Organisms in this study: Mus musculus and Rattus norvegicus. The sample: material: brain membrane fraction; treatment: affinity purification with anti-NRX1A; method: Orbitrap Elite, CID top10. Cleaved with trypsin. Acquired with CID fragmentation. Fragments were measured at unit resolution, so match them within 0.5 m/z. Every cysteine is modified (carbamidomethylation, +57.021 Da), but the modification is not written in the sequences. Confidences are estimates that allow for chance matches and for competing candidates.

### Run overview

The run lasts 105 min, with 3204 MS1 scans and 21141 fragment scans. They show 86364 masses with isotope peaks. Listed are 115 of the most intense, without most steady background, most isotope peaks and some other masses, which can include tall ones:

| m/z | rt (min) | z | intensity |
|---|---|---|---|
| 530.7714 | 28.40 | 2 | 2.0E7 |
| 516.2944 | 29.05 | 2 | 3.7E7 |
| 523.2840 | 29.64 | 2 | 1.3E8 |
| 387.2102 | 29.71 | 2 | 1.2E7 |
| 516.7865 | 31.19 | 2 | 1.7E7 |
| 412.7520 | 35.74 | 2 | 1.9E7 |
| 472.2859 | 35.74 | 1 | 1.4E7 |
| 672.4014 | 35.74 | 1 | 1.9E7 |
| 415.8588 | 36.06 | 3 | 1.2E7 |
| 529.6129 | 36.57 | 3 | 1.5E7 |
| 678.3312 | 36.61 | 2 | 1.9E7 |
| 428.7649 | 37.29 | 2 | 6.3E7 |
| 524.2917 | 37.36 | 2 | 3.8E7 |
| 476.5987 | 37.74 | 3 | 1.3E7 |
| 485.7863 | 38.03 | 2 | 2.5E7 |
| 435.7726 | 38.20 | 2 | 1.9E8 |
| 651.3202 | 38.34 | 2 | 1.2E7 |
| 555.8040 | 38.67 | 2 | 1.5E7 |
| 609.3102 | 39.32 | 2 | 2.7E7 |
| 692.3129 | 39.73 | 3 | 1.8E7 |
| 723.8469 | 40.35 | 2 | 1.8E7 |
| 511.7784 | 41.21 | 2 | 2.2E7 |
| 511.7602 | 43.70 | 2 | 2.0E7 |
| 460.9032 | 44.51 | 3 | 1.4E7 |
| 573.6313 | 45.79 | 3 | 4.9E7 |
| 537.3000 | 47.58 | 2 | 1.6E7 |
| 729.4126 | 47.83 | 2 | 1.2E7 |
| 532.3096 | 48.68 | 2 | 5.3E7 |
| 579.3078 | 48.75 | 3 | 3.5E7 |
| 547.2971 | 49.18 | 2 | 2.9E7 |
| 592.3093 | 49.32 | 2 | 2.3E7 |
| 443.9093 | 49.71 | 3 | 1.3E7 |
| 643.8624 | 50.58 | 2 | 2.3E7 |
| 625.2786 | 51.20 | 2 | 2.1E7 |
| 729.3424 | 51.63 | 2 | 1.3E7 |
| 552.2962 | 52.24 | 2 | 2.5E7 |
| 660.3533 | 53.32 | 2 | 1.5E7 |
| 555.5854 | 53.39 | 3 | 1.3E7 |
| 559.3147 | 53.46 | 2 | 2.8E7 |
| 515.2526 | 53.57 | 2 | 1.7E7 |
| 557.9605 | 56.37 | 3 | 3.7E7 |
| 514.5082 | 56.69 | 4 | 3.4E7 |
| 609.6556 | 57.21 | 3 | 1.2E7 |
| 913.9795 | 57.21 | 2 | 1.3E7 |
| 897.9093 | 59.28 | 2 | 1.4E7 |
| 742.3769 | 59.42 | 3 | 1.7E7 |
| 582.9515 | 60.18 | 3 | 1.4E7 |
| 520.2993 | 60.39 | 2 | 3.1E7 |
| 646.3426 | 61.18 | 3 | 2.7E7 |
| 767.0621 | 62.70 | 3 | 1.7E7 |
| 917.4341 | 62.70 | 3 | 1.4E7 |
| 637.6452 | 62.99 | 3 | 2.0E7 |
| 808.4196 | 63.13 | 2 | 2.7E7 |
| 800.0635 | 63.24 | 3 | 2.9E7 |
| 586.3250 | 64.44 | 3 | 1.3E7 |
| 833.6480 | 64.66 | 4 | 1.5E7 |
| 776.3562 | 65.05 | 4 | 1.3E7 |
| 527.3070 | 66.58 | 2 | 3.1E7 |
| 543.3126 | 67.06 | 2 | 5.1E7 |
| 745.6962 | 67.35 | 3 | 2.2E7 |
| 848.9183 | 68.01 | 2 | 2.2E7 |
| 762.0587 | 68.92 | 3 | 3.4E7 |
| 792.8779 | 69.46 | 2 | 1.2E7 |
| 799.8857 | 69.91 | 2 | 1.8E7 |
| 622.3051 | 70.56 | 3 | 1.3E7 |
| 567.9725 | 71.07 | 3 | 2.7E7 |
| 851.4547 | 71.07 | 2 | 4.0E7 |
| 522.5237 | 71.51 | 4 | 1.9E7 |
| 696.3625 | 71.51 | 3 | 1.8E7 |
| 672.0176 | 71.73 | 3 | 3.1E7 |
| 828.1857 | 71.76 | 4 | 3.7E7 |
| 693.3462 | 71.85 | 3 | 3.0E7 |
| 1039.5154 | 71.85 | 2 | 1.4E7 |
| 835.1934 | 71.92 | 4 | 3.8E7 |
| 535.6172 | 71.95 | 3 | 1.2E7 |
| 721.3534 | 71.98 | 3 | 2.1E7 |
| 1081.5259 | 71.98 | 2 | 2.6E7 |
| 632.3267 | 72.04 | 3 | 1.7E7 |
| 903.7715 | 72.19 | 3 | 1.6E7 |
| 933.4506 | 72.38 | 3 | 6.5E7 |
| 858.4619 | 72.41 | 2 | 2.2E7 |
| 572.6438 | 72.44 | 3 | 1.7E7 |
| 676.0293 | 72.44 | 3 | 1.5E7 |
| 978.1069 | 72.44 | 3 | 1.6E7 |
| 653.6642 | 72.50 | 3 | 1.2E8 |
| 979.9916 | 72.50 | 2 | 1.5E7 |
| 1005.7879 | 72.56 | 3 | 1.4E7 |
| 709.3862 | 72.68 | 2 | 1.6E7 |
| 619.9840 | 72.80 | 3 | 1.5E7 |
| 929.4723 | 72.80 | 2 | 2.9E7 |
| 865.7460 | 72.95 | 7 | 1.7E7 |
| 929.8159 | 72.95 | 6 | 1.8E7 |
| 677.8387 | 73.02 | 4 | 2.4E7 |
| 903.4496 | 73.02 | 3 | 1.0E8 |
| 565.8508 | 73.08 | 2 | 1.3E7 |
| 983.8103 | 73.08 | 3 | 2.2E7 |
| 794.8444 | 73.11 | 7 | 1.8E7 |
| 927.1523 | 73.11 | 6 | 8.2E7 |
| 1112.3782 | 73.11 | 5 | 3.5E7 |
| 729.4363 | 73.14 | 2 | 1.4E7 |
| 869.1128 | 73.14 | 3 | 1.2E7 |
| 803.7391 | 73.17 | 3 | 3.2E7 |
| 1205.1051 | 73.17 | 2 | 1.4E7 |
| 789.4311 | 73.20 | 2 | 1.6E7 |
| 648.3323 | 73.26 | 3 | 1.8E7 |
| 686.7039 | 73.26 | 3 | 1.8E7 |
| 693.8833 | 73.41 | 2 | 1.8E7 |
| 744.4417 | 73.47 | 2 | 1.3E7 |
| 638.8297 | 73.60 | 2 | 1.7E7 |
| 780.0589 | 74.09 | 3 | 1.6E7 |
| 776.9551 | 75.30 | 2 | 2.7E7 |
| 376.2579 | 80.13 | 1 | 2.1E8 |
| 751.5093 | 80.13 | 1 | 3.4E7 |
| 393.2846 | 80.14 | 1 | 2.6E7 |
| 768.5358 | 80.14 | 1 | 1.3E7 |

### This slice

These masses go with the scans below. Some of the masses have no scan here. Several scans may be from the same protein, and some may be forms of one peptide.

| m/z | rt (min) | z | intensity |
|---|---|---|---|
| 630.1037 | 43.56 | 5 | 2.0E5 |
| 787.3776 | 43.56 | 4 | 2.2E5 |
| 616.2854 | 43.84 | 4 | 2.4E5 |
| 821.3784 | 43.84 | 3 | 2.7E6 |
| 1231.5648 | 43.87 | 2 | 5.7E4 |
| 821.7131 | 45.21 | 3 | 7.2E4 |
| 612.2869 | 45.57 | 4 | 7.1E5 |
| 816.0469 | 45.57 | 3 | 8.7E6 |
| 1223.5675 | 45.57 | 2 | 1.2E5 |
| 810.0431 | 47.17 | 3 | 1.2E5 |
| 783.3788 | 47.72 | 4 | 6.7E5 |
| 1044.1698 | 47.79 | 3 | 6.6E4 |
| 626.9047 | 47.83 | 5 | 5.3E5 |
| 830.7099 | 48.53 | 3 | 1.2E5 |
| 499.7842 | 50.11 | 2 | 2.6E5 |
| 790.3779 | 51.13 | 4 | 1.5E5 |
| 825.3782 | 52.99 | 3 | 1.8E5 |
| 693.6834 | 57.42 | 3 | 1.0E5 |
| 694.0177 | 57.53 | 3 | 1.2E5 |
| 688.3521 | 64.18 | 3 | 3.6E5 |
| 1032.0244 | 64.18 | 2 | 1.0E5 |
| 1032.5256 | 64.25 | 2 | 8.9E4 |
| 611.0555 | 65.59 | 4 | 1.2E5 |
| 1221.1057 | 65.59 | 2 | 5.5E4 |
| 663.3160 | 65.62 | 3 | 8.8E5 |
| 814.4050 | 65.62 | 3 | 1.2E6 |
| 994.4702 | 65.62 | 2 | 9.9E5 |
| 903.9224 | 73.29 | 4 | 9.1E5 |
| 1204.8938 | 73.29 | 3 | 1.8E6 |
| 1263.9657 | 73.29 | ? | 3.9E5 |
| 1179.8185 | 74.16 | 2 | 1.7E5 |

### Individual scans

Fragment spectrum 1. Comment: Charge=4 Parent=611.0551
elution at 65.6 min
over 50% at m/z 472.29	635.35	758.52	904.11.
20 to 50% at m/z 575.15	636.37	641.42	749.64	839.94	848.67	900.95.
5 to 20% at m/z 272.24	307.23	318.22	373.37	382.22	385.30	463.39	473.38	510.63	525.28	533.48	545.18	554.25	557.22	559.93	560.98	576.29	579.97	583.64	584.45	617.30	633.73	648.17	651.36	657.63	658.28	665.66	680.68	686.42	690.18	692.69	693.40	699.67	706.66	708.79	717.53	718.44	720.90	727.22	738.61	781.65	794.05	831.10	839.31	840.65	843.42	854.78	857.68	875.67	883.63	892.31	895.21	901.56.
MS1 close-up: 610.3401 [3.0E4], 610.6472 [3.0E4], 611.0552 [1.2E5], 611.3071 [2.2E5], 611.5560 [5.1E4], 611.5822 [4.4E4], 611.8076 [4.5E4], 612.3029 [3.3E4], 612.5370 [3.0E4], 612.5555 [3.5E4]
Annotated peaks:
272.24 y2 +PR
385.30 y3 +L
472.29 y4 +S
635.35 y5 +Y
318.22 y5^2+
900.95 y14^2+
641.42 b6
579.97 b10^2+
758.52 b13^2+ +PEM
839.94 b14^2+ +Y
904.11 b15^2+ +Q
525.28 b5-NH3
749.64 b13-H2O^2+
831.10 b14-H2O^2+
473.38 y4 13C
636.37 y5 13C
Sequence: AGVQWVPTYRPEMYQYSLPR - confident
From: RIKEN cDNA D430041D05 gene (D430041D05Rik, A0A2R8VKG2)

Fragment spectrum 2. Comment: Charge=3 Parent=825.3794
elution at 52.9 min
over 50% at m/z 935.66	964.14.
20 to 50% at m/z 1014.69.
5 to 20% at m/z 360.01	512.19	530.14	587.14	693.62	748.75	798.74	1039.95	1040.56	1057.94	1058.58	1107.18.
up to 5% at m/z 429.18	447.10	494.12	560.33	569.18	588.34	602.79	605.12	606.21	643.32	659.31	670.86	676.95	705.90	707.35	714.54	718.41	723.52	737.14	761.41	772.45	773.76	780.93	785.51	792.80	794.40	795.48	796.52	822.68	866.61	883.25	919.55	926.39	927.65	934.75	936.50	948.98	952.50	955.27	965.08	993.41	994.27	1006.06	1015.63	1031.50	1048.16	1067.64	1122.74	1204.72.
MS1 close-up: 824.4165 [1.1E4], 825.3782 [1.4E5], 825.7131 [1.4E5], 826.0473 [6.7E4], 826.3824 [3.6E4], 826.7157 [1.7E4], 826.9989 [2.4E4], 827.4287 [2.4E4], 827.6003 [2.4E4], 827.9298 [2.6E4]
Annotated peaks:
560.33 y5
707.35 y6 +F
794.40 y7 +S
952.50 y9 +SA
1204.72 y11 +HD
659.31 y12^2+ +L
723.52 y13^2+ +Q
935.66 y17^2+
964.14 y18^2+ +G
1014.69 y19^2+ +T
1122.74 y21^2+ +ES
360.01 b3 +[Formyl]-MAE
447.10 b4 +S
993.41 b19^2+
1107.18 b21^2+ +QV
429.18 b4-H2O
530.14 b5-H2O
587.14 b6-H2O
1057.94 y20^2+ or b20^2+
795.48 y7 13C
Sequence: [Formyl]-MAESTGPEPTQLHDSASFAQVSR - probable
From: RIKEN cDNA D430041D05 gene (D430041D05Rik, A0A2R8VKG2)

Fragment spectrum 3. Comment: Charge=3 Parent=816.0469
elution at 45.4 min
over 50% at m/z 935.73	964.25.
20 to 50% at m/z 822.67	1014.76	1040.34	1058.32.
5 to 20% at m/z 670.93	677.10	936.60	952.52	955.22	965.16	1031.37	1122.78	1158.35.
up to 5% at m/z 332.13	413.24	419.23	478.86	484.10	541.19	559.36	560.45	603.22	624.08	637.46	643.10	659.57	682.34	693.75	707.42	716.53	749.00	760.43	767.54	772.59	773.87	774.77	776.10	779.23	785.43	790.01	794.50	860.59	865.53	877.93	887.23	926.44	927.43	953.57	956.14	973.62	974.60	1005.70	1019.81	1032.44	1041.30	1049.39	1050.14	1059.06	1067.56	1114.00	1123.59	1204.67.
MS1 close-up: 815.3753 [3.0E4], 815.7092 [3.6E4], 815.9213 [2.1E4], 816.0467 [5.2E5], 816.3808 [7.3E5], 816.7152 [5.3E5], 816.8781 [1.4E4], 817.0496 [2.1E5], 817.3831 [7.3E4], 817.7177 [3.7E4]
Relative to scan 2, the neutral mass is about 28.00 Da lighter. Shared peaks include that scan's y7, y9, y11, y12^2+, y17^2+, y18^2+, y19^2+ and y21^2+. Moved by the same mass: scan 2's b3 to 332.13.
Annotated peaks:
560.45 y5
707.42 y6 +F
794.50 y7 +S
865.53 y8 +A
952.52 y9 +S
1067.56 y10 +D
1204.67 y11 +H
659.57 y12^2+ +L
773.87 y14^2+ +TQ
822.67 y15^2+ +P
887.23 y16^2+ +E
935.73 y17^2+ +P
964.25 y18^2+ +G
1014.76 y19^2+ +T
1058.32 y20^2+ +S
1122.78 y21^2+ +E
1158.35 y22^2+ +A
332.13 b3 +MAE
785.43 b8-H2O
953.57 y9 13C
Sequence: MAESTGPEPTQLHDSASFAQVSR - confident
From: RIKEN cDNA D430041D05 gene (D430041D05Rik, A0A2R8VKG2)

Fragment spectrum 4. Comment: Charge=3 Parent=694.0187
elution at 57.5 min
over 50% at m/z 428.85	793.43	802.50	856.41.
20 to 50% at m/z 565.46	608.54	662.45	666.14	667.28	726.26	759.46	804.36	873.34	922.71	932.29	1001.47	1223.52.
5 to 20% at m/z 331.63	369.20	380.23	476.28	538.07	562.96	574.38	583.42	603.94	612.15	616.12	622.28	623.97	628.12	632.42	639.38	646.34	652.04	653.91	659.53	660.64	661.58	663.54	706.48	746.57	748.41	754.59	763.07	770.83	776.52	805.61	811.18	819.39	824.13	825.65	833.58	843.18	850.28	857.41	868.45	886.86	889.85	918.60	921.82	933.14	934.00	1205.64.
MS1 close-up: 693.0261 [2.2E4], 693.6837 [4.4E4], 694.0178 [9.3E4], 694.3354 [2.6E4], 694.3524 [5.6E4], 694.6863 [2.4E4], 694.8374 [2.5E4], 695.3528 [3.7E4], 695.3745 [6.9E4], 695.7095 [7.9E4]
Annotated peaks:
369.20 y3 +PPR
662.45 y6 +PPV
759.46 y7 +P
380.23 y7^2+
428.85 y8^2+ +P
574.38 y11^2+ +M[Oxidation]GS
623.97 y12^2+ +V
802.50 y15^2+ +PEM
922.71 y17^2+ +QL
476.28 b4
1223.52 b11
793.43 y15-H2O^2+
565.46 y5 or y11-H2O^2+
856.41 y8 or b16^2+
663.54 y6 13C
Sequence: FSQLPEMVM[Oxidation]GSPPPPVPPR with an M+1 precursor - confident
From: RIKEN cDNA D430041D05 gene (D430041D05Rik, A0A2R8VKG2)

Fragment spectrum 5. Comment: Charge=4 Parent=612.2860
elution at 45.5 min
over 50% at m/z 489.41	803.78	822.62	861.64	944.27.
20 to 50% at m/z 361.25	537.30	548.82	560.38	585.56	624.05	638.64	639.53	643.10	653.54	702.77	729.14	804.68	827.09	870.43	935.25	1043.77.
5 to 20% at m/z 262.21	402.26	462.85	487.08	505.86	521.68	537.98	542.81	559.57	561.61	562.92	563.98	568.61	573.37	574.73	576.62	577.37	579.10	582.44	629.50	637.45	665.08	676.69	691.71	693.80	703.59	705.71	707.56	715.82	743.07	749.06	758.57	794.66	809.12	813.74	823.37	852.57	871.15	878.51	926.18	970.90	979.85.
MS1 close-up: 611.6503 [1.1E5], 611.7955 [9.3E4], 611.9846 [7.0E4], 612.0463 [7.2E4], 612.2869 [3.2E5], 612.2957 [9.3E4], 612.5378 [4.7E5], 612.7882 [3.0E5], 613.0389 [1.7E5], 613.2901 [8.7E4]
The same neutral mass as scan 3, at another charge and at about the same time. Recurring here: scan 3's y5, y6, y7 and y15^2+.
Annotated peaks:
262.21 y2 +SR
361.25 y3 +V
489.41 y4 +Q
560.38 y5 +A
707.56 y6 +F
794.66 y7 +S
822.62 y15^2+
548.82 y15^3+
749.06 y21^3+
577.37 b6
827.09 b16^2+
870.43 b17^2+ +S
944.27 b18^2+ +F
979.85 b19^2+ +A
1043.77 b20^2+ +Q
861.64 b17-H2O^2+
935.25 b18-H2O^2+ or y17^2+
Sequence: MAESTGPEPTQLHDSASFAQVSR - confident
From: RIKEN cDNA D430041D05 gene (D430041D05Rik, A0A2R8VKG2)

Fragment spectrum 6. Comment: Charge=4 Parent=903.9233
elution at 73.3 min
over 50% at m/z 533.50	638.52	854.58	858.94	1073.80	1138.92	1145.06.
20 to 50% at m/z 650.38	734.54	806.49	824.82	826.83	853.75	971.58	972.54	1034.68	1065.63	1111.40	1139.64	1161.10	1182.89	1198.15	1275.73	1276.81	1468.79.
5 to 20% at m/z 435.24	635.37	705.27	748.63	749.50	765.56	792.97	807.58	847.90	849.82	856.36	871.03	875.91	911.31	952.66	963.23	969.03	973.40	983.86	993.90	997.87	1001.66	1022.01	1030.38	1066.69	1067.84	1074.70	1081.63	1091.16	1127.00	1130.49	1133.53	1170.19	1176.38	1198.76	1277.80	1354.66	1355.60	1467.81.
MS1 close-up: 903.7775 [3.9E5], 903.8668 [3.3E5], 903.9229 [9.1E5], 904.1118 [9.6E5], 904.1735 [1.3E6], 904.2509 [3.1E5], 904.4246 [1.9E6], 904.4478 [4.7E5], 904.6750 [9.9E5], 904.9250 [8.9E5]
Annotated peaks:
435.24 y3 +YPR
635.37 y5 +EA
748.63 y6 +I
911.31 y7 +Y
1065.63 y9 +PG
533.50 y9^2+
1275.73 y11 +PL
638.52 y11^2+
1073.80 y19^2+
1130.49 y20^2+ +L
854.58 b7
1111.40 b10 +AGE
1354.66 b12 +NE
1467.81 b13 +L
983.86 b17^2+
1066.69 y9 13C
1276.81 y11 13C
Sequence: SQAWMSYAGENELPSQWADSVPLPGYIEAYPR - probable
From: RIKEN cDNA D430041D05 gene (D430041D05Rik, A0A2R8VKG2)

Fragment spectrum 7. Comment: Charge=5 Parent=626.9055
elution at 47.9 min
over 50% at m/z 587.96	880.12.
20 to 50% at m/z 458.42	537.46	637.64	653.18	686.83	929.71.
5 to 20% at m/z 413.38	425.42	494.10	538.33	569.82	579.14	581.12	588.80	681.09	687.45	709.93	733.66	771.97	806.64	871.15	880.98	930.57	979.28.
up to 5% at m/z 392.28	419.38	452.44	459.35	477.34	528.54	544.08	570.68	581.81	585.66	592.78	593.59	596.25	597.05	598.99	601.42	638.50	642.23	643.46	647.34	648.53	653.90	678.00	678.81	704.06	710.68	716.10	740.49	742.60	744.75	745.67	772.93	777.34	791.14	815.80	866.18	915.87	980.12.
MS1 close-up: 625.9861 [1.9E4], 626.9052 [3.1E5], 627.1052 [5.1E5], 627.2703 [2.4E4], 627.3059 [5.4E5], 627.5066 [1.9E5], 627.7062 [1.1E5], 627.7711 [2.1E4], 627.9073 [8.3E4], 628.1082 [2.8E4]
Annotated peaks:
458.42 y8^2+
494.10 y9^2+ +A
537.46 y10^2+ +S
587.96 y11^2+ +T
637.64 y12^2+ +V
880.12 b15^2+
929.71 b16^2+ +V
653.18 b17^3+ +V
686.83 y13^2+ or b18^3+
771.97 b13^2+ or b21^3+
Sequence: HQETYGSTQHLPYSEVVTSAPGTMTRPR - probable
From: RIKEN cDNA D430041D05 gene (D430041D05Rik, A0A2R8VKG2)

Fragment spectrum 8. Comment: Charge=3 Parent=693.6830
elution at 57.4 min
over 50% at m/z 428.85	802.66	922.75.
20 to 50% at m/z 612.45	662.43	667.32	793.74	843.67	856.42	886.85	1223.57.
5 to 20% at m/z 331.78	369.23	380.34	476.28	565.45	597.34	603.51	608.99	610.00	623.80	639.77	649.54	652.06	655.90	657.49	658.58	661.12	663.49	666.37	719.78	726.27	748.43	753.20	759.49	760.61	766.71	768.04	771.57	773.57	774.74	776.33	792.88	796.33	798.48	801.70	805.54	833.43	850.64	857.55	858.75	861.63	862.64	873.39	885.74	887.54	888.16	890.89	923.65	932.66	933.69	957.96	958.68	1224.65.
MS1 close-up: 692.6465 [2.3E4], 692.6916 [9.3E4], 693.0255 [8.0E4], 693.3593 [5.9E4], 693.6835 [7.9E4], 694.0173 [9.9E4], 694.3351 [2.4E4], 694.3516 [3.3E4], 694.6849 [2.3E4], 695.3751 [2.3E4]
Annotated peaks:
369.23 y3 +PPR
565.45 y5 +PV
662.43 y6 +P
331.78 y6^2+
759.49 y7 +P
380.34 y7^2+
428.85 y8^2+ +P
623.80 y12^2+
802.66 y15^2+ +PEM
922.75 y17^2+ +QL
476.28 b4
833.43 b7 +PEM
1223.57 b11
612.45 b11^2+
661.12 b12^2+ +P
603.51 b11-H2O^2+
652.06 b12-H2O^2+
663.49 y6 13C
760.61 y7 13C
1224.65 b11 13C
Sequence: FSQLPEMVM[Oxidation]GSPPPPVPPR - confident
From: RIKEN cDNA D430041D05 gene (D430041D05Rik, A0A2R8VKG2)

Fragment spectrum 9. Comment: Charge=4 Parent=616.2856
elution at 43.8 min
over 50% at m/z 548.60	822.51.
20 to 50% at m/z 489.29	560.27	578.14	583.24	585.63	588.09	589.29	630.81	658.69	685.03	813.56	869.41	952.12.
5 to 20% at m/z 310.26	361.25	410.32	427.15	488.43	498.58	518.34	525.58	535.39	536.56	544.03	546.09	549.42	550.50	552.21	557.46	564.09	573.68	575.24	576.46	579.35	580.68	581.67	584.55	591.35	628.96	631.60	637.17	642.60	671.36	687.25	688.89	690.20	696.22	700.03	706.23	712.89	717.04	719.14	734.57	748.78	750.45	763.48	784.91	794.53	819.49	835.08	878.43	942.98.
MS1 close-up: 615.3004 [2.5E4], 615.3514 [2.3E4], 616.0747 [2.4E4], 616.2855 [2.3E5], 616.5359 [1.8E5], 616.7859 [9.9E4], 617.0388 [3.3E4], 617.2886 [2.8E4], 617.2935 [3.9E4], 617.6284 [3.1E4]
Relative to scan 3, this peptide measures about 15.99 Da heavier. Recurring here: that scan's y5, y7 and y15^2+.
Annotated peaks:
361.25 y3 +VSR
489.29 y4 +Q
560.27 y5 +A
794.53 y7 +SF
822.51 y15^2+
548.60 y15^3+
748.78 y21^3+
690.20 b7
835.08 b16^2+
952.12 b18^2+ +SF
869.41 b17-H2O^2+
Sequence: M[Oxidation]AESTGPEPTQLHDSASFAQVSR - probable
From: RIKEN cDNA D430041D05 gene (D430041D05Rik, A0A2R8VKG2)

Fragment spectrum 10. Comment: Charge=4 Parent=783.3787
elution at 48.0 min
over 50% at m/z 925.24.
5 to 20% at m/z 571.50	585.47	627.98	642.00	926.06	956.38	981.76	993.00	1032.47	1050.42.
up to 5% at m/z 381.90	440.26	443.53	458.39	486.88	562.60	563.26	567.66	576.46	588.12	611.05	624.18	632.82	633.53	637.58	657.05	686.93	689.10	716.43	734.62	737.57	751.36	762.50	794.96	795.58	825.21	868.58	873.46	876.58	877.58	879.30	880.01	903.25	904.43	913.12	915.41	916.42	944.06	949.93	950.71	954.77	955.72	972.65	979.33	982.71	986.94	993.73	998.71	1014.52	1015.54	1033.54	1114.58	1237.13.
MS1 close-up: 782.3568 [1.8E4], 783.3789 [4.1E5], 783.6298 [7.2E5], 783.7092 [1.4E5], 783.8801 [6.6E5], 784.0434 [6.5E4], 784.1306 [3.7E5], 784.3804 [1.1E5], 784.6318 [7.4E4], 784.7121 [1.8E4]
Annotated peaks:
915.41 y8
637.58 y12^2+
876.58 y16^2+
925.24 y17^2+ +P
981.76 y18^2+ +L
1050.42 y19^2+ +H
998.71 y27^3+
1032.47 b9
585.47 b10^2+ +H
642.00 b11^2+ +L
972.65 y18-H2O^2+
1014.52 b9-H2O
1015.54 b9-H2O 13C
1033.54 b9 13C
Sequence: HQETYGSTQHLPYSEVVTSAPGTMTRPR - confident
From: RIKEN cDNA D430041D05 gene (D430041D05Rik, A0A2R8VKG2)

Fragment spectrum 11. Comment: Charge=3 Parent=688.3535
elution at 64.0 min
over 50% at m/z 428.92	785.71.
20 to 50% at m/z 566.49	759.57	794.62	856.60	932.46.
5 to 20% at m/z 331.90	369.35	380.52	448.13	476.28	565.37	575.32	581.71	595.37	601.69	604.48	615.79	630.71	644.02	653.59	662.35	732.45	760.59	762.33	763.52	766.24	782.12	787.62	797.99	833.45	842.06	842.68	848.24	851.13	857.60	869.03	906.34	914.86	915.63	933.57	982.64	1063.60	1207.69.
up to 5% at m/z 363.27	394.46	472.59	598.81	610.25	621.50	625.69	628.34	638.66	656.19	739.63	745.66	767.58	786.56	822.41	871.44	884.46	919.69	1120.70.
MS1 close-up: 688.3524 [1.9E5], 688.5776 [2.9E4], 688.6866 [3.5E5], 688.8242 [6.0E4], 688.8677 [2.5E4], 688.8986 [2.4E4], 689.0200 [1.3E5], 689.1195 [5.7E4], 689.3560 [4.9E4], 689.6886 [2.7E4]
Against scan 8, this peptide measures about 15.99 Da lighter. Shared peaks include that scan's b7, y3, y5, y6, y6^2+, y7, y7^2+ and y8^2+. Shifted by that mass, divided by the ion's charge: that scan's b11 to 1207.69, b11^2+ to 604.48, y15^2+ to 794.62.
Annotated peaks:
369.35 y3 +PPR
565.37 y5 +PV
662.35 y6 +P
331.90 y6^2+
759.57 y7 +P
380.52 y7^2+
856.60 y8 +P
428.92 y8^2+
472.59 y9^2+ +S
566.49 y11^2+ +MG
794.62 y15^2+
851.13 y16^2+ +L
363.27 b3 +FSQ
476.28 b4 +L
833.45 b7 +PEM
932.46 b8 +V
1063.60 b9 +M
1120.70 b10 +G
1207.69 b11 +S
604.48 b11^2+
982.64 y10-H2O
785.71 y15-H2O^2+
842.06 y16-H2O^2+
595.37 b11-H2O^2+
644.02 b12-H2O^2+
760.59 y7 13C
857.60 y8 13C
933.57 b8 13C
Sequence: FSQLPEMVMGSPPPPVPPR - confident
From: RIKEN cDNA D430041D05 gene (D430041D05Rik, A0A2R8VKG2)

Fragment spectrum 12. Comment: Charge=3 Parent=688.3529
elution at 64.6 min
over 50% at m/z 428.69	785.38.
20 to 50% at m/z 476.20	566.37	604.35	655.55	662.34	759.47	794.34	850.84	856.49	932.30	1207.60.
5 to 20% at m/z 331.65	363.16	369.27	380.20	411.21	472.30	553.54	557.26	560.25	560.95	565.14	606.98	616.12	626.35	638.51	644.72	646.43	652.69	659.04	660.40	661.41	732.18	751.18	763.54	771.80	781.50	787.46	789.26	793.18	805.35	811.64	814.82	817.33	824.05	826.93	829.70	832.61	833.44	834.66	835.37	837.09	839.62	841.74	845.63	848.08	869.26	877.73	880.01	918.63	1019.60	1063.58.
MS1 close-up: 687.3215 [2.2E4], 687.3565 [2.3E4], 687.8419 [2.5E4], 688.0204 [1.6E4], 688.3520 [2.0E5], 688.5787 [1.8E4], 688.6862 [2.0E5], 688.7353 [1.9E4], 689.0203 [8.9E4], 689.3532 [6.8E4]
The same precursor as scan 11. The peaks in common include that scan's y6, y7, y8, y8^2+, y9^2+, y11^2+, y15^2+ and y16^2+.
Annotated peaks:
369.27 y3 +PPR
565.14 y5 +PV
662.34 y6 +P
759.47 y7 +P
856.49 y8 +P
428.69 y8^2+
472.30 y9^2+ +S
566.37 y11^2+ +MG
616.12 y12^2+ +V
794.34 y15^2+ +PEM
850.84 y16^2+ +L
363.16 b3 +FSQ
476.20 b4 +L
833.44 b7 +PEM
932.30 b8 +V
1063.58 b9 +M
560.95 b10^2+ +G
1207.60 b11 +S
604.35 b11^2+
652.69 b12^2+ +P
848.08 b16^2+
785.38 y15-H2O^2+
Sequence: FSQLPEMVMGSPPPPVPPR - confident
From: RIKEN cDNA D430041D05 gene (D430041D05Rik, A0A2R8VKG2)

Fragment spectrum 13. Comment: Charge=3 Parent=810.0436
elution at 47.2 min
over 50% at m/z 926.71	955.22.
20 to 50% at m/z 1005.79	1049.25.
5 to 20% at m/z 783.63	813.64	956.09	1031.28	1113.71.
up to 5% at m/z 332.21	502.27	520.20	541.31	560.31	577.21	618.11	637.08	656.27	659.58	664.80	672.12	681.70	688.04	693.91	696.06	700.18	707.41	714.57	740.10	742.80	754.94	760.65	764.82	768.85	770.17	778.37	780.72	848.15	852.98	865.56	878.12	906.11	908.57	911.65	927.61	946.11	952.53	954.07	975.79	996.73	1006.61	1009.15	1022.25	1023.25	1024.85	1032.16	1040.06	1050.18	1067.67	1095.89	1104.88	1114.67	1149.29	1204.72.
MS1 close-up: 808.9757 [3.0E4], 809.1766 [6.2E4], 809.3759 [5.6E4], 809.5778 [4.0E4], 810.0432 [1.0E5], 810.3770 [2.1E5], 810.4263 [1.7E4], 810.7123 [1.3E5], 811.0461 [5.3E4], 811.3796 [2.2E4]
Against scan 5, this peptide measures about 18.01 Da lighter. Recurring here: that scan's b6, y5 and y6. Moved by the same mass, divided by the ion's charge: that scan's y15^2+ to 813.64.
Annotated peaks:
560.31 y5
707.41 y6 +F
865.56 y8 +AS
952.53 y9 +S
1067.67 y10 +D
1204.72 y11 +H
813.64 y15^2+
878.12 y16^2+ +E
926.71 y17^2+ +P
955.22 y18^2+ +G
1005.79 y19^2+ +T
1049.25 y20^2+ +S
1113.71 y21^2+ +E
1149.29 y22^2+ +A
332.21 b3 +MAE
577.21 b6 +STG
Sequence: MAESTGPEPT[Dehydrated]QLHDSASFAQVSR - likely; MAESTGPEPTQLHD[Dehydrated]SASFAQVSR - unlikely
Too few site-determining ions to place the modification firmly.
From: RIKEN cDNA D430041D05 gene (D430041D05Rik, A0A2R8VKG2), if the peptide is right

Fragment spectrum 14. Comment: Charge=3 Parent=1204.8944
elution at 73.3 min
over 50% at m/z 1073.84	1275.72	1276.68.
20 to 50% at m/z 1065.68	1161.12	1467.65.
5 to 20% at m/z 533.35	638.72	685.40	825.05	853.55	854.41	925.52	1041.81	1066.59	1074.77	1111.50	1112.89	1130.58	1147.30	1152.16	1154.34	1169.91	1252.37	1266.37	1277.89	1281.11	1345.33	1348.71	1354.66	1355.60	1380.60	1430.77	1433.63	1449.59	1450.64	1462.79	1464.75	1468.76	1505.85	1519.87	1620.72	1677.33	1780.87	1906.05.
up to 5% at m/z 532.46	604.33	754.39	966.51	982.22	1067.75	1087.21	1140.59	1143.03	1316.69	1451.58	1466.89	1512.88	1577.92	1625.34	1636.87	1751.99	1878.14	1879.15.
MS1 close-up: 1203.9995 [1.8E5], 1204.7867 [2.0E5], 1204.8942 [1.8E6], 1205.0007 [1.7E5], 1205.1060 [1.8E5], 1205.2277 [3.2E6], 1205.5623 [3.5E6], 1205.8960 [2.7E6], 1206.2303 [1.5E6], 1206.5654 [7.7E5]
The same neutral mass as scan 6, in a different charge state and at about the same time. Shared peaks include scan 6's b10, b12, b13, y9, y9^2+, y11, y11^2+ and y19^2+.
Annotated peaks:
1065.68 y9
533.35 y9^2+
1275.72 y11 +PL
638.72 y11^2+
1073.84 y19^2+
604.33 b5
925.52 b8 +SYA
1111.50 b10 +GE
1354.66 b12 +NE
1467.65 b13 +L
1169.91 b21^2+
1449.59 b13-H2O
1450.64 b13-NH3
1066.59 y9 13C
1276.68 y11 13C
1355.60 b12 13C
1451.58 b13-NH3 13C
1468.76 b13 13C
Sequence: SQAWMSYAGENELPSQWADSVPLPGYIEAYPR - probable
From: RIKEN cDNA D430041D05 gene (D430041D05Rik, A0A2R8VKG2)

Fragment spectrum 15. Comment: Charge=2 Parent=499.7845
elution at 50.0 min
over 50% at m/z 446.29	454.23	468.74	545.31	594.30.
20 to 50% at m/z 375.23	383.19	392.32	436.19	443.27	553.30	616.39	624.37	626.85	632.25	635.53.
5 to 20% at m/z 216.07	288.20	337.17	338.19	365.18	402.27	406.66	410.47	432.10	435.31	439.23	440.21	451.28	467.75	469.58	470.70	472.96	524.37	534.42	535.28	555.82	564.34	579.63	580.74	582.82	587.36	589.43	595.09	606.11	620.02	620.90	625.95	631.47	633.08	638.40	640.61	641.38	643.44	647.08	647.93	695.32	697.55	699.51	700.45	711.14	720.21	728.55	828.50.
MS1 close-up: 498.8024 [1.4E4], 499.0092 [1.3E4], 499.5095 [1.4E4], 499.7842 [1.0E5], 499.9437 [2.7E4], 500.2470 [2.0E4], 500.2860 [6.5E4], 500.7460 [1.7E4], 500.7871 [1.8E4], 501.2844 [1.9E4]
Annotated peaks:
288.20 y2 +LR
375.23 y3 +S
446.29 y4 +A
545.31 y5 +V
616.39 y6 +A
435.31 y9^2+ +GPV
383.19 b4
454.23 b5 +A
553.30 b6 +V
624.37 b7 +A
365.18 b4-H2O
436.19 b5-H2O
535.28 b6-H2O
Sequence: [Formyl]-TGPVAVASLR - likely; T[Formyl]GPVAVASLR - unlikely
Too few site-determining ions to place the modification firmly.
From: RIKEN cDNA D430041D05 gene (D430041D05Rik, A0A2R8VKG2)

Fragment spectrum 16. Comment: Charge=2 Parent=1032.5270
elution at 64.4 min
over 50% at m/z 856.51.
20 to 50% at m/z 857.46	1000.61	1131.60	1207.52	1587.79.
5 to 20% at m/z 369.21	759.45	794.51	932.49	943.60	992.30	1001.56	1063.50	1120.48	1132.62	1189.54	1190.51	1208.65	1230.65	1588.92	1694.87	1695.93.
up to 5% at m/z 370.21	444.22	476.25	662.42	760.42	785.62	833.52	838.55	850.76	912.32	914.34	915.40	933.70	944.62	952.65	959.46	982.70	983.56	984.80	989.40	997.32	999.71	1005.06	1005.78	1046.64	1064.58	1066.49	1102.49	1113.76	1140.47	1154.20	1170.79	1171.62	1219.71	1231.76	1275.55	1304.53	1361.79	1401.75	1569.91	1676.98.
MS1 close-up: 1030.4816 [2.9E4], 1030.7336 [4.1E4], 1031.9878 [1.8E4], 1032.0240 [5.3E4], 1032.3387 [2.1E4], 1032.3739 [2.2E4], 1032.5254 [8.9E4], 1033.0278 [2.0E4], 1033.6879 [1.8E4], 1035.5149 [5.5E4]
Annotated peaks:
369.21 y3 +PPR
662.42 y6 +PPV
759.45 y7 +P
856.51 y8 +P
943.60 y9 +S
1000.61 y10 +G
1131.60 y11 +M
1230.65 y12 +V
1361.79 y13 +M
1587.79 y15 +PE
794.51 y15^2+
476.25 b4
833.52 b7 +PEM
932.49 b8 +V
1063.50 b9 +M
1120.48 b10 +G
1207.52 b11 +S
1304.53 b12 +P
1401.75 b13 +P
1694.87 b16 +PPV
838.55 y8-H2O
1569.91 y15-H2O
915.40 b8-NH3
1102.49 b10-H2O
1189.54 b11-H2O
370.21 y3 13C
760.42 y7 13C
857.46 y8 13C
944.62 y9 13C
1001.56 y10 13C
1064.58 b9 13C
1132.62 y11 13C
1208.65 b11 13C
1231.76 y12 13C
1588.92 y15 13C
1695.93 b16 13C
Sequence: FSQLPEMVMGSPPPPVPPR with an M+1 precursor - confident
From: RIKEN cDNA D430041D05 gene (D430041D05Rik, A0A2R8VKG2)

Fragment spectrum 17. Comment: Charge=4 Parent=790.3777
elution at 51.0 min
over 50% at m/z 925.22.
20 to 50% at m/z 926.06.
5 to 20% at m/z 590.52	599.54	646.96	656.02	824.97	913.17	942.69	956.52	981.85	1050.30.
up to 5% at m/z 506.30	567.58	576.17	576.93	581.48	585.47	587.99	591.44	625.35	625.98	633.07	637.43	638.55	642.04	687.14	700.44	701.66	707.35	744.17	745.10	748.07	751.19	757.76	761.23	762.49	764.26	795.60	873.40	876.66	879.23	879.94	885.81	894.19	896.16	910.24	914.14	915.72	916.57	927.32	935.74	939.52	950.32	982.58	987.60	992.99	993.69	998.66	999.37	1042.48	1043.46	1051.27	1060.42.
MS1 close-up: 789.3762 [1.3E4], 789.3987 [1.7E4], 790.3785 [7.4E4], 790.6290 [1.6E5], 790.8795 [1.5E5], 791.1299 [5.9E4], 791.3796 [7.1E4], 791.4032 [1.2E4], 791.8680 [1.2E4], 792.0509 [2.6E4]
Against scan 10, the neutral mass is about 28.00 Da heavier. The peaks in common include that scan's y17^2+ and y18^2+. Moved by the same mass, divided by the ion's charge: scan 10's b9 to 1060.42, b10^2+ to 599.54.
Annotated peaks:
925.22 y17^2+
981.85 y18^2+ +L
1060.42 b9
599.54 b10^2+ +H
590.52 b15-H2O^3+ or b10-H2O^2+
Sequence: [Formyl]-HQETYGSTQHLPYSEVVTSAPGTMTRPR - possible; HQET[Formyl]YGSTQHLPYSEVVTSAPGTMTRPR - unlikely; HQETYGS[Formyl]TQHLPYSEVVTSAPGTMTRPR - unlikely
Too few site-determining ions to place the modification firmly.
From: RIKEN cDNA D430041D05 gene (D430041D05Rik, A0A2R8VKG2), if the peptide is right

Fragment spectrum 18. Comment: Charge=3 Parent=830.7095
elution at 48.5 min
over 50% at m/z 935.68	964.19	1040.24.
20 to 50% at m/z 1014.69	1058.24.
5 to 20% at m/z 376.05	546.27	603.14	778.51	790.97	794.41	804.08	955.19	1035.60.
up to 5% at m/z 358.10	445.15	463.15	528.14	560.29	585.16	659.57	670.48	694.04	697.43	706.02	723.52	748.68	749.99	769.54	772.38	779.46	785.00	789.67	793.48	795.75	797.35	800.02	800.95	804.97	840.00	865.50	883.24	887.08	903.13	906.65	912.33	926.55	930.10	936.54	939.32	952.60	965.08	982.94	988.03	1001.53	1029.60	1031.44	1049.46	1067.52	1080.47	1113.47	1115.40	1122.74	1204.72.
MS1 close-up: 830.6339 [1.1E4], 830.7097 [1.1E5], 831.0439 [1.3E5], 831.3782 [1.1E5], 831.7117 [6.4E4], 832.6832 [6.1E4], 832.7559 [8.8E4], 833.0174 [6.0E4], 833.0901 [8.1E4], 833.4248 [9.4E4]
Relative to scan 2, the neutral mass is about 15.99 Da heavier. The peaks in common include that scan's y7, y9, y12^2+, y13^2+, y17^2+, y18^2+, y19^2+ and y21^2+. Moved by the same mass, divided by the ion's charge: that scan's b3 to 376.05, b4 to 463.15, b19^2+ to 1001.53.
Annotated peaks:
560.29 y5
794.41 y7 +SF
865.50 y8 +A
952.60 y9 +S
1067.52 y10 +D
659.57 y12^2+ +LH
723.52 y13^2+ +Q
887.08 y16^2+ +EPT
935.68 y17^2+ +P
964.19 y18^2+ +G
1014.69 y19^2+ +T
1058.24 y20^2+ +S
1122.74 y21^2+ +E
376.05 b3 +[Formyl]-M[Oxidation]AE
463.15 b4 +S
1001.53 b19^2+
358.10 b3-H2O
445.15 b4-H2O
546.27 b5-H2O
804.08 b15-H2O^2+
603.14 b6-H2O or y11^2+
Sequence: [Formyl]-M[Oxidation]AESTGPEPTQLHDSASFAQVSR - probable
From: RIKEN cDNA D430041D05 gene (D430041D05Rik, A0A2R8VKG2)

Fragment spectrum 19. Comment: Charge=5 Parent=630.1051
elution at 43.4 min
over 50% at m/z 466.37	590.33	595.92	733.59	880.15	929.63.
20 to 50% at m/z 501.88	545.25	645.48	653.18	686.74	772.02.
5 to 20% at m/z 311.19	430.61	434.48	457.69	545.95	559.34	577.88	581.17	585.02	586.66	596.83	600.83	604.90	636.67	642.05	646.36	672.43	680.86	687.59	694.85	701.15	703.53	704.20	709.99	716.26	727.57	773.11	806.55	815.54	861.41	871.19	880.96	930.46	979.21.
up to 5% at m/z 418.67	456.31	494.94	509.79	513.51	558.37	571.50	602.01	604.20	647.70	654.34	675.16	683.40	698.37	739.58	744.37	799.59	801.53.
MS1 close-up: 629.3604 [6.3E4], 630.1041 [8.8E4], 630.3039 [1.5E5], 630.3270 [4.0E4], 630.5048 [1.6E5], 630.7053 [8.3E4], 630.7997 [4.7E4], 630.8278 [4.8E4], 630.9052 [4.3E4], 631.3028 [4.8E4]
Compared with scan 7, this peptide measures about 16.00 Da heavier. Recurring here: scan 7's b15^2+, b16^2+ and b17^3+. Moved by the same mass, divided by the ion's charge: that scan's y8^2+ to 466.37, y9^2+ to 501.88, y10^2+ to 545.25, y11^2+ to 595.92, y12^2+ to 645.48.
Annotated peaks:
466.37 y8^2+
501.88 y9^2+ +A
545.25 y10^2+ +S
595.92 y11^2+ +T
645.48 y12^2+ +V
590.33 y16^3+
716.26 b6
815.54 b14^2+
880.15 b15^2+ +E
929.63 b16^2+ +V
979.21 b17^2+ +V
653.18 b17^3+
686.74 b18^3+ +T
698.37 b6-H2O
806.55 b14-H2O^2+
772.02 b13^2+ or b21^3+
Sequence: HQETYGSTQHLPYSEVVTSAPGTM[Oxidation]TRPR - probable
From: RIKEN cDNA D430041D05 gene (D430041D05Rik, A0A2R8VKG2)

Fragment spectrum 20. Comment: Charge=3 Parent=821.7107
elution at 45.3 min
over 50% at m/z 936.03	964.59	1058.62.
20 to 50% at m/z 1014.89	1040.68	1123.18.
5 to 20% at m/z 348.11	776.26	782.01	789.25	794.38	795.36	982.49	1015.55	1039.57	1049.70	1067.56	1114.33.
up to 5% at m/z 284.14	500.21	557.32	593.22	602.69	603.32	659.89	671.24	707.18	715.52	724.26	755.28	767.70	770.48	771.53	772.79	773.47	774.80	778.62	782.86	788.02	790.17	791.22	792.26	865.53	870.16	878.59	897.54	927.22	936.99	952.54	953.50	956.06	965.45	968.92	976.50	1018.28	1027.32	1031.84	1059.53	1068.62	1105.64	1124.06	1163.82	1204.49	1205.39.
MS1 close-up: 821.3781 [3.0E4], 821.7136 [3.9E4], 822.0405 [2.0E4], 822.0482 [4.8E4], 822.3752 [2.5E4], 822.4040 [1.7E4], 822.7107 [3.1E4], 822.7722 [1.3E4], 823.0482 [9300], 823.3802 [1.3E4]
Against scan 3, this peptide measures about 16.99 Da heavier. The peaks in common include that scan's y8, y10, y11, y17^2+, y18^2+, y19^2+, y20^2+ and y21^2+.
Annotated peaks:
794.38 y7
865.53 y8 +A
1067.56 y10 +DS
1204.49 y11 +H
936.03 y17^2+
964.59 y18^2+ +G
1014.89 y19^2+ +T
1058.62 y20^2+ +S
1123.18 y21^2+ +E
348.11 b3 +M[Oxidation]AE
593.22 b6 +STG
1114.33 y21-H2O^2+
1049.70 y20-H2O^2+ or y10-H2O
1068.62 y10 13C
1205.39 y11 13C
Sequence: M[Oxidation]AESTGPEPTQ[Deamidated]LHDSASFAQVSR - possible
From: RIKEN cDNA D430041D05 gene (D430041D05Rik, A0A2R8VKG2), if the peptide is right

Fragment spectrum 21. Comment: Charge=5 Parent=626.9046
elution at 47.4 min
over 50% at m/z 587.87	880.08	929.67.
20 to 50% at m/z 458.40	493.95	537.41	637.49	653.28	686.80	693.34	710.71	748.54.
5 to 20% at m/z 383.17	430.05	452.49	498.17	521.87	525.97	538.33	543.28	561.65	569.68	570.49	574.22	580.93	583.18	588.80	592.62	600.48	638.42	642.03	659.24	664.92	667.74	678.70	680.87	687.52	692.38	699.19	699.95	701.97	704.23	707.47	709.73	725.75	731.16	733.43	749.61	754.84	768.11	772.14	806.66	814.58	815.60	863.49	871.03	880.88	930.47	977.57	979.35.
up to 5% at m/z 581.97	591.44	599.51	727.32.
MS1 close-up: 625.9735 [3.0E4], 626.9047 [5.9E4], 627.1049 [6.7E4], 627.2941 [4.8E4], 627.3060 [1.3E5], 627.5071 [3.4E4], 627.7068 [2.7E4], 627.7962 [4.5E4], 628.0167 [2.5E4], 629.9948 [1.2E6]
Same precursor as scan 7. Shared peaks include scan 7's b15^2+, b16^2+, b17^3+, y8^2+, y9^2+, y10^2+, y11^2+ and y12^2+.
Annotated peaks:
458.40 y8^2+
493.95 y9^2+ +A
537.41 y10^2+ +S
587.87 y11^2+ +T
637.49 y12^2+ +V
659.24 b5
642.03 b11^2+
880.08 b15^2+
929.67 b16^2+ +V
653.28 b17^3+ +V
699.19 b6-NH3
686.80 b18^3+ or y13^2+
772.14 b13^2+ or b21^3+
Sequence: HQETYGSTQHLPYSEVVTSAPGTMTRPR - probable
From: RIKEN cDNA D430041D05 gene (D430041D05Rik, A0A2R8VKG2)

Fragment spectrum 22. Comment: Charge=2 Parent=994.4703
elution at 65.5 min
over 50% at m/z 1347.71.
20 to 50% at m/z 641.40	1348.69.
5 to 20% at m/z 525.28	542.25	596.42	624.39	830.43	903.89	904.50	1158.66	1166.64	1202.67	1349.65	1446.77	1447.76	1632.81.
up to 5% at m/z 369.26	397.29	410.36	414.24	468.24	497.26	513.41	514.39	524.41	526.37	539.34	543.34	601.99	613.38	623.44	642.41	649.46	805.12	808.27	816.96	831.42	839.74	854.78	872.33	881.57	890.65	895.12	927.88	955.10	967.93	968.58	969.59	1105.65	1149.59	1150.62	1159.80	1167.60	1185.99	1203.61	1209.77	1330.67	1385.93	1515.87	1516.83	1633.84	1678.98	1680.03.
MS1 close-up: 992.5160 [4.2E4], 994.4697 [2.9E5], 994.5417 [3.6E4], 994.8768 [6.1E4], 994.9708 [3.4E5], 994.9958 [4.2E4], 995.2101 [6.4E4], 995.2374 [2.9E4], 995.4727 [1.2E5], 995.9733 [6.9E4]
Annotated peaks:
830.43 y6
1149.59 y8 +YR
1347.71 y10 +PT
1446.77 y11 +V
1632.81 y12 +W
816.96 y12^2+
542.25 b5
641.40 b6 +V
1158.66 b10
1515.87 b13 +PEM
1678.98 b14 +Y
968.58 y7-H2O
1330.67 y10-NH3
524.41 b5-H2O
525.28 b5-NH3
623.44 b6-H2O
624.39 b6-NH3
613.38 a6
526.37 b5-NH3 13C
543.34 b5 13C
642.41 b6 13C
831.42 y6 13C
1150.62 y8 13C
1159.80 b10 13C
1348.69 y10 13C
1447.76 y11 13C
1516.83 b13 13C
1633.84 y12 13C
1680.03 b14 13C
Sequence: AGVQWVPTYRPEMYQY - confident
From: RIKEN cDNA D430041D05 gene (D430041D05Rik, A0A2R8VKG2)

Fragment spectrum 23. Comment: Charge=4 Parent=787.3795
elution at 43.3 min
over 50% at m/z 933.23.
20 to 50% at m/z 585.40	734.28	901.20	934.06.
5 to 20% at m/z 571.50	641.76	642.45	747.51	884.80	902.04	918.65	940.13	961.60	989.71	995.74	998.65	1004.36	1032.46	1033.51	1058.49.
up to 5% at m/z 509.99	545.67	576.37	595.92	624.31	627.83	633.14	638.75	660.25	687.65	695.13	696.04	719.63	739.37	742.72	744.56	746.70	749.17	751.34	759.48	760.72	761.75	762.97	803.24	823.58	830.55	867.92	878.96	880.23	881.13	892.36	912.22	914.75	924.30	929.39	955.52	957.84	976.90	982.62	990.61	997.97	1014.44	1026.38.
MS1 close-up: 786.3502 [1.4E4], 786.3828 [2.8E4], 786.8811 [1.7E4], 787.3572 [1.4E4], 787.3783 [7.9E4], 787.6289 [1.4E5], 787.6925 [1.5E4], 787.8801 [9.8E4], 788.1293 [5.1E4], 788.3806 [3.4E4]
Compared with scan 10, the neutral mass is about 16.00 Da heavier. The peaks in common include that scan's b9, b10^2+ and b11^2+. Moved by the same mass, divided by the ion's charge: that scan's y17^2+ to 933.23, y18^2+ to 989.71, y19^2+ to 1058.49.
Annotated peaks:
933.23 y17^2+
989.71 y18^2+ +L
1058.49 y19^2+ +H
961.60 y26^3+
1032.46 b9
585.40 b10^2+ +H
641.76 b11^2+ +L
901.20 b25-H2O^3+
1033.51 b9 13C
Sequence: HQETYGSTQHLPYSEVVTSAPGTM[Oxidation]TRPR - probable
From: RIKEN cDNA D430041D05 gene (D430041D05Rik, A0A2R8VKG2)

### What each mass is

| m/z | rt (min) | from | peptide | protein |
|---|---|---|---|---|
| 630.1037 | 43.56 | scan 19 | HQETYGSTQHLPYSEVVTSAPGTM[Oxidation]TRPR | RIKEN cDNA D430041D05 gene (A0A2R8VKG2) |
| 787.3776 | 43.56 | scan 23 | HQETYGSTQHLPYSEVVTSAPGTM[Oxidation]TRPR | RIKEN cDNA D430041D05 gene (A0A2R8VKG2) |
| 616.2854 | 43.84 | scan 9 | M[Oxidation]AESTGPEPTQLHDSASFAQVSR | RIKEN cDNA D430041D05 gene (A0A2R8VKG2) |
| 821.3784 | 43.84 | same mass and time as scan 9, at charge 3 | M[Oxidation]AESTGPEPTQLHDSASFAQVSR | RIKEN cDNA D430041D05 gene (A0A2R8VKG2) |
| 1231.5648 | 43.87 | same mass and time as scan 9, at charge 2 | M[Oxidation]AESTGPEPTQLHDSASFAQVSR | RIKEN cDNA D430041D05 gene (A0A2R8VKG2) |
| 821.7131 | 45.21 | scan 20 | M[Oxidation]AESTGPEPTQ[Deamidated]LHDSASFAQVSR (uncertain) | RIKEN cDNA D430041D05 gene (A0A2R8VKG2), if the peptide is right |
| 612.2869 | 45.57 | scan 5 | MAESTGPEPTQLHDSASFAQVSR | RIKEN cDNA D430041D05 gene (A0A2R8VKG2) |
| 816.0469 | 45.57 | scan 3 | MAESTGPEPTQLHDSASFAQVSR | RIKEN cDNA D430041D05 gene (A0A2R8VKG2) |
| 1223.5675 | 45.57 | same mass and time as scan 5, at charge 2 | MAESTGPEPTQLHDSASFAQVSR | RIKEN cDNA D430041D05 gene (A0A2R8VKG2) |
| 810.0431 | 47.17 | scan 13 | MAESTGPEPT[Dehydrated]QLHDSASFAQVSR (uncertain) | RIKEN cDNA D430041D05 gene (A0A2R8VKG2), if the peptide is right |
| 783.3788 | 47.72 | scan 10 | HQETYGSTQHLPYSEVVTSAPGTMTRPR | RIKEN cDNA D430041D05 gene (A0A2R8VKG2) |
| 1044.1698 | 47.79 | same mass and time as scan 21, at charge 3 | HQETYGSTQHLPYSEVVTSAPGTMTRPR | RIKEN cDNA D430041D05 gene (A0A2R8VKG2) |
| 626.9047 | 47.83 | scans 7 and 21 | HQETYGSTQHLPYSEVVTSAPGTMTRPR | RIKEN cDNA D430041D05 gene (A0A2R8VKG2) |
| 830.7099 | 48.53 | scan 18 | [Formyl]-M[Oxidation]AESTGPEPTQLHDSASFAQVSR | RIKEN cDNA D430041D05 gene (A0A2R8VKG2) |
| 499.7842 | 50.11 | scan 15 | [Formyl]-TGPVAVASLR (site uncertain) | RIKEN cDNA D430041D05 gene (A0A2R8VKG2) |
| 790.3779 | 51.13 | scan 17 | [Formyl]-HQETYGSTQHLPYSEVVTSAPGTMTRPR (uncertain) | RIKEN cDNA D430041D05 gene (A0A2R8VKG2), if the peptide is right |
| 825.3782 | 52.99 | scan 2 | [Formyl]-MAESTGPEPTQLHDSASFAQVSR | RIKEN cDNA D430041D05 gene (A0A2R8VKG2) |
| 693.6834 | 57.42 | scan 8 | FSQLPEMVM[Oxidation]GSPPPPVPPR | RIKEN cDNA D430041D05 gene (A0A2R8VKG2) |
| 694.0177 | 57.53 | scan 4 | FSQLPEMVM[Oxidation]GSPPPPVPPR with an M+1 precursor | RIKEN cDNA D430041D05 gene (A0A2R8VKG2) |
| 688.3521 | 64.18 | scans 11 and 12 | FSQLPEMVMGSPPPPVPPR | RIKEN cDNA D430041D05 gene (A0A2R8VKG2) |
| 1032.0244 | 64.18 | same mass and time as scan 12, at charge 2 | FSQLPEMVMGSPPPPVPPR | RIKEN cDNA D430041D05 gene (A0A2R8VKG2) |
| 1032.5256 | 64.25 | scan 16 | FSQLPEMVMGSPPPPVPPR with an M+1 precursor | RIKEN cDNA D430041D05 gene (A0A2R8VKG2) |
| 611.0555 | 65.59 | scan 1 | AGVQWVPTYRPEMYQYSLPR | RIKEN cDNA D430041D05 gene (A0A2R8VKG2) |
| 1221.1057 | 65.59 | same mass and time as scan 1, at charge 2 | AGVQWVPTYRPEMYQYSLPR | RIKEN cDNA D430041D05 gene (A0A2R8VKG2) |
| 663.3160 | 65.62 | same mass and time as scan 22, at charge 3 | AGVQWVPTYRPEMYQY | RIKEN cDNA D430041D05 gene (A0A2R8VKG2) |
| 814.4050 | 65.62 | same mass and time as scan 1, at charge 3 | AGVQWVPTYRPEMYQYSLPR | RIKEN cDNA D430041D05 gene (A0A2R8VKG2) |
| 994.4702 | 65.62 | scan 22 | AGVQWVPTYRPEMYQY | RIKEN cDNA D430041D05 gene (A0A2R8VKG2) |
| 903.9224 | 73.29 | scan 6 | SQAWMSYAGENELPSQWADSVPLPGYIEAYPR | RIKEN cDNA D430041D05 gene (A0A2R8VKG2) |
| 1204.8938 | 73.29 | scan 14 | SQAWMSYAGENELPSQWADSVPLPGYIEAYPR | RIKEN cDNA D430041D05 gene (A0A2R8VKG2) |
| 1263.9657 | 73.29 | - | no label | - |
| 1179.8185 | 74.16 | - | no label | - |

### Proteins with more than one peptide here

- Scans 1, 2, 3, 4, 5, 6, 7, 8, 9, 10, 11, 12, 14, 15, 16, 18, 19, 21, 22 and 23: 7 peptides of RIKEN cDNA D430041D05 gene (D430041D05Rik, A0A2R8VKG2). These scans cover residues 1825-1872, 1877-1905, 1917-1939 and 1987-2018 of its 2099 residues. Scans 13, 17 and 20 may belong here too.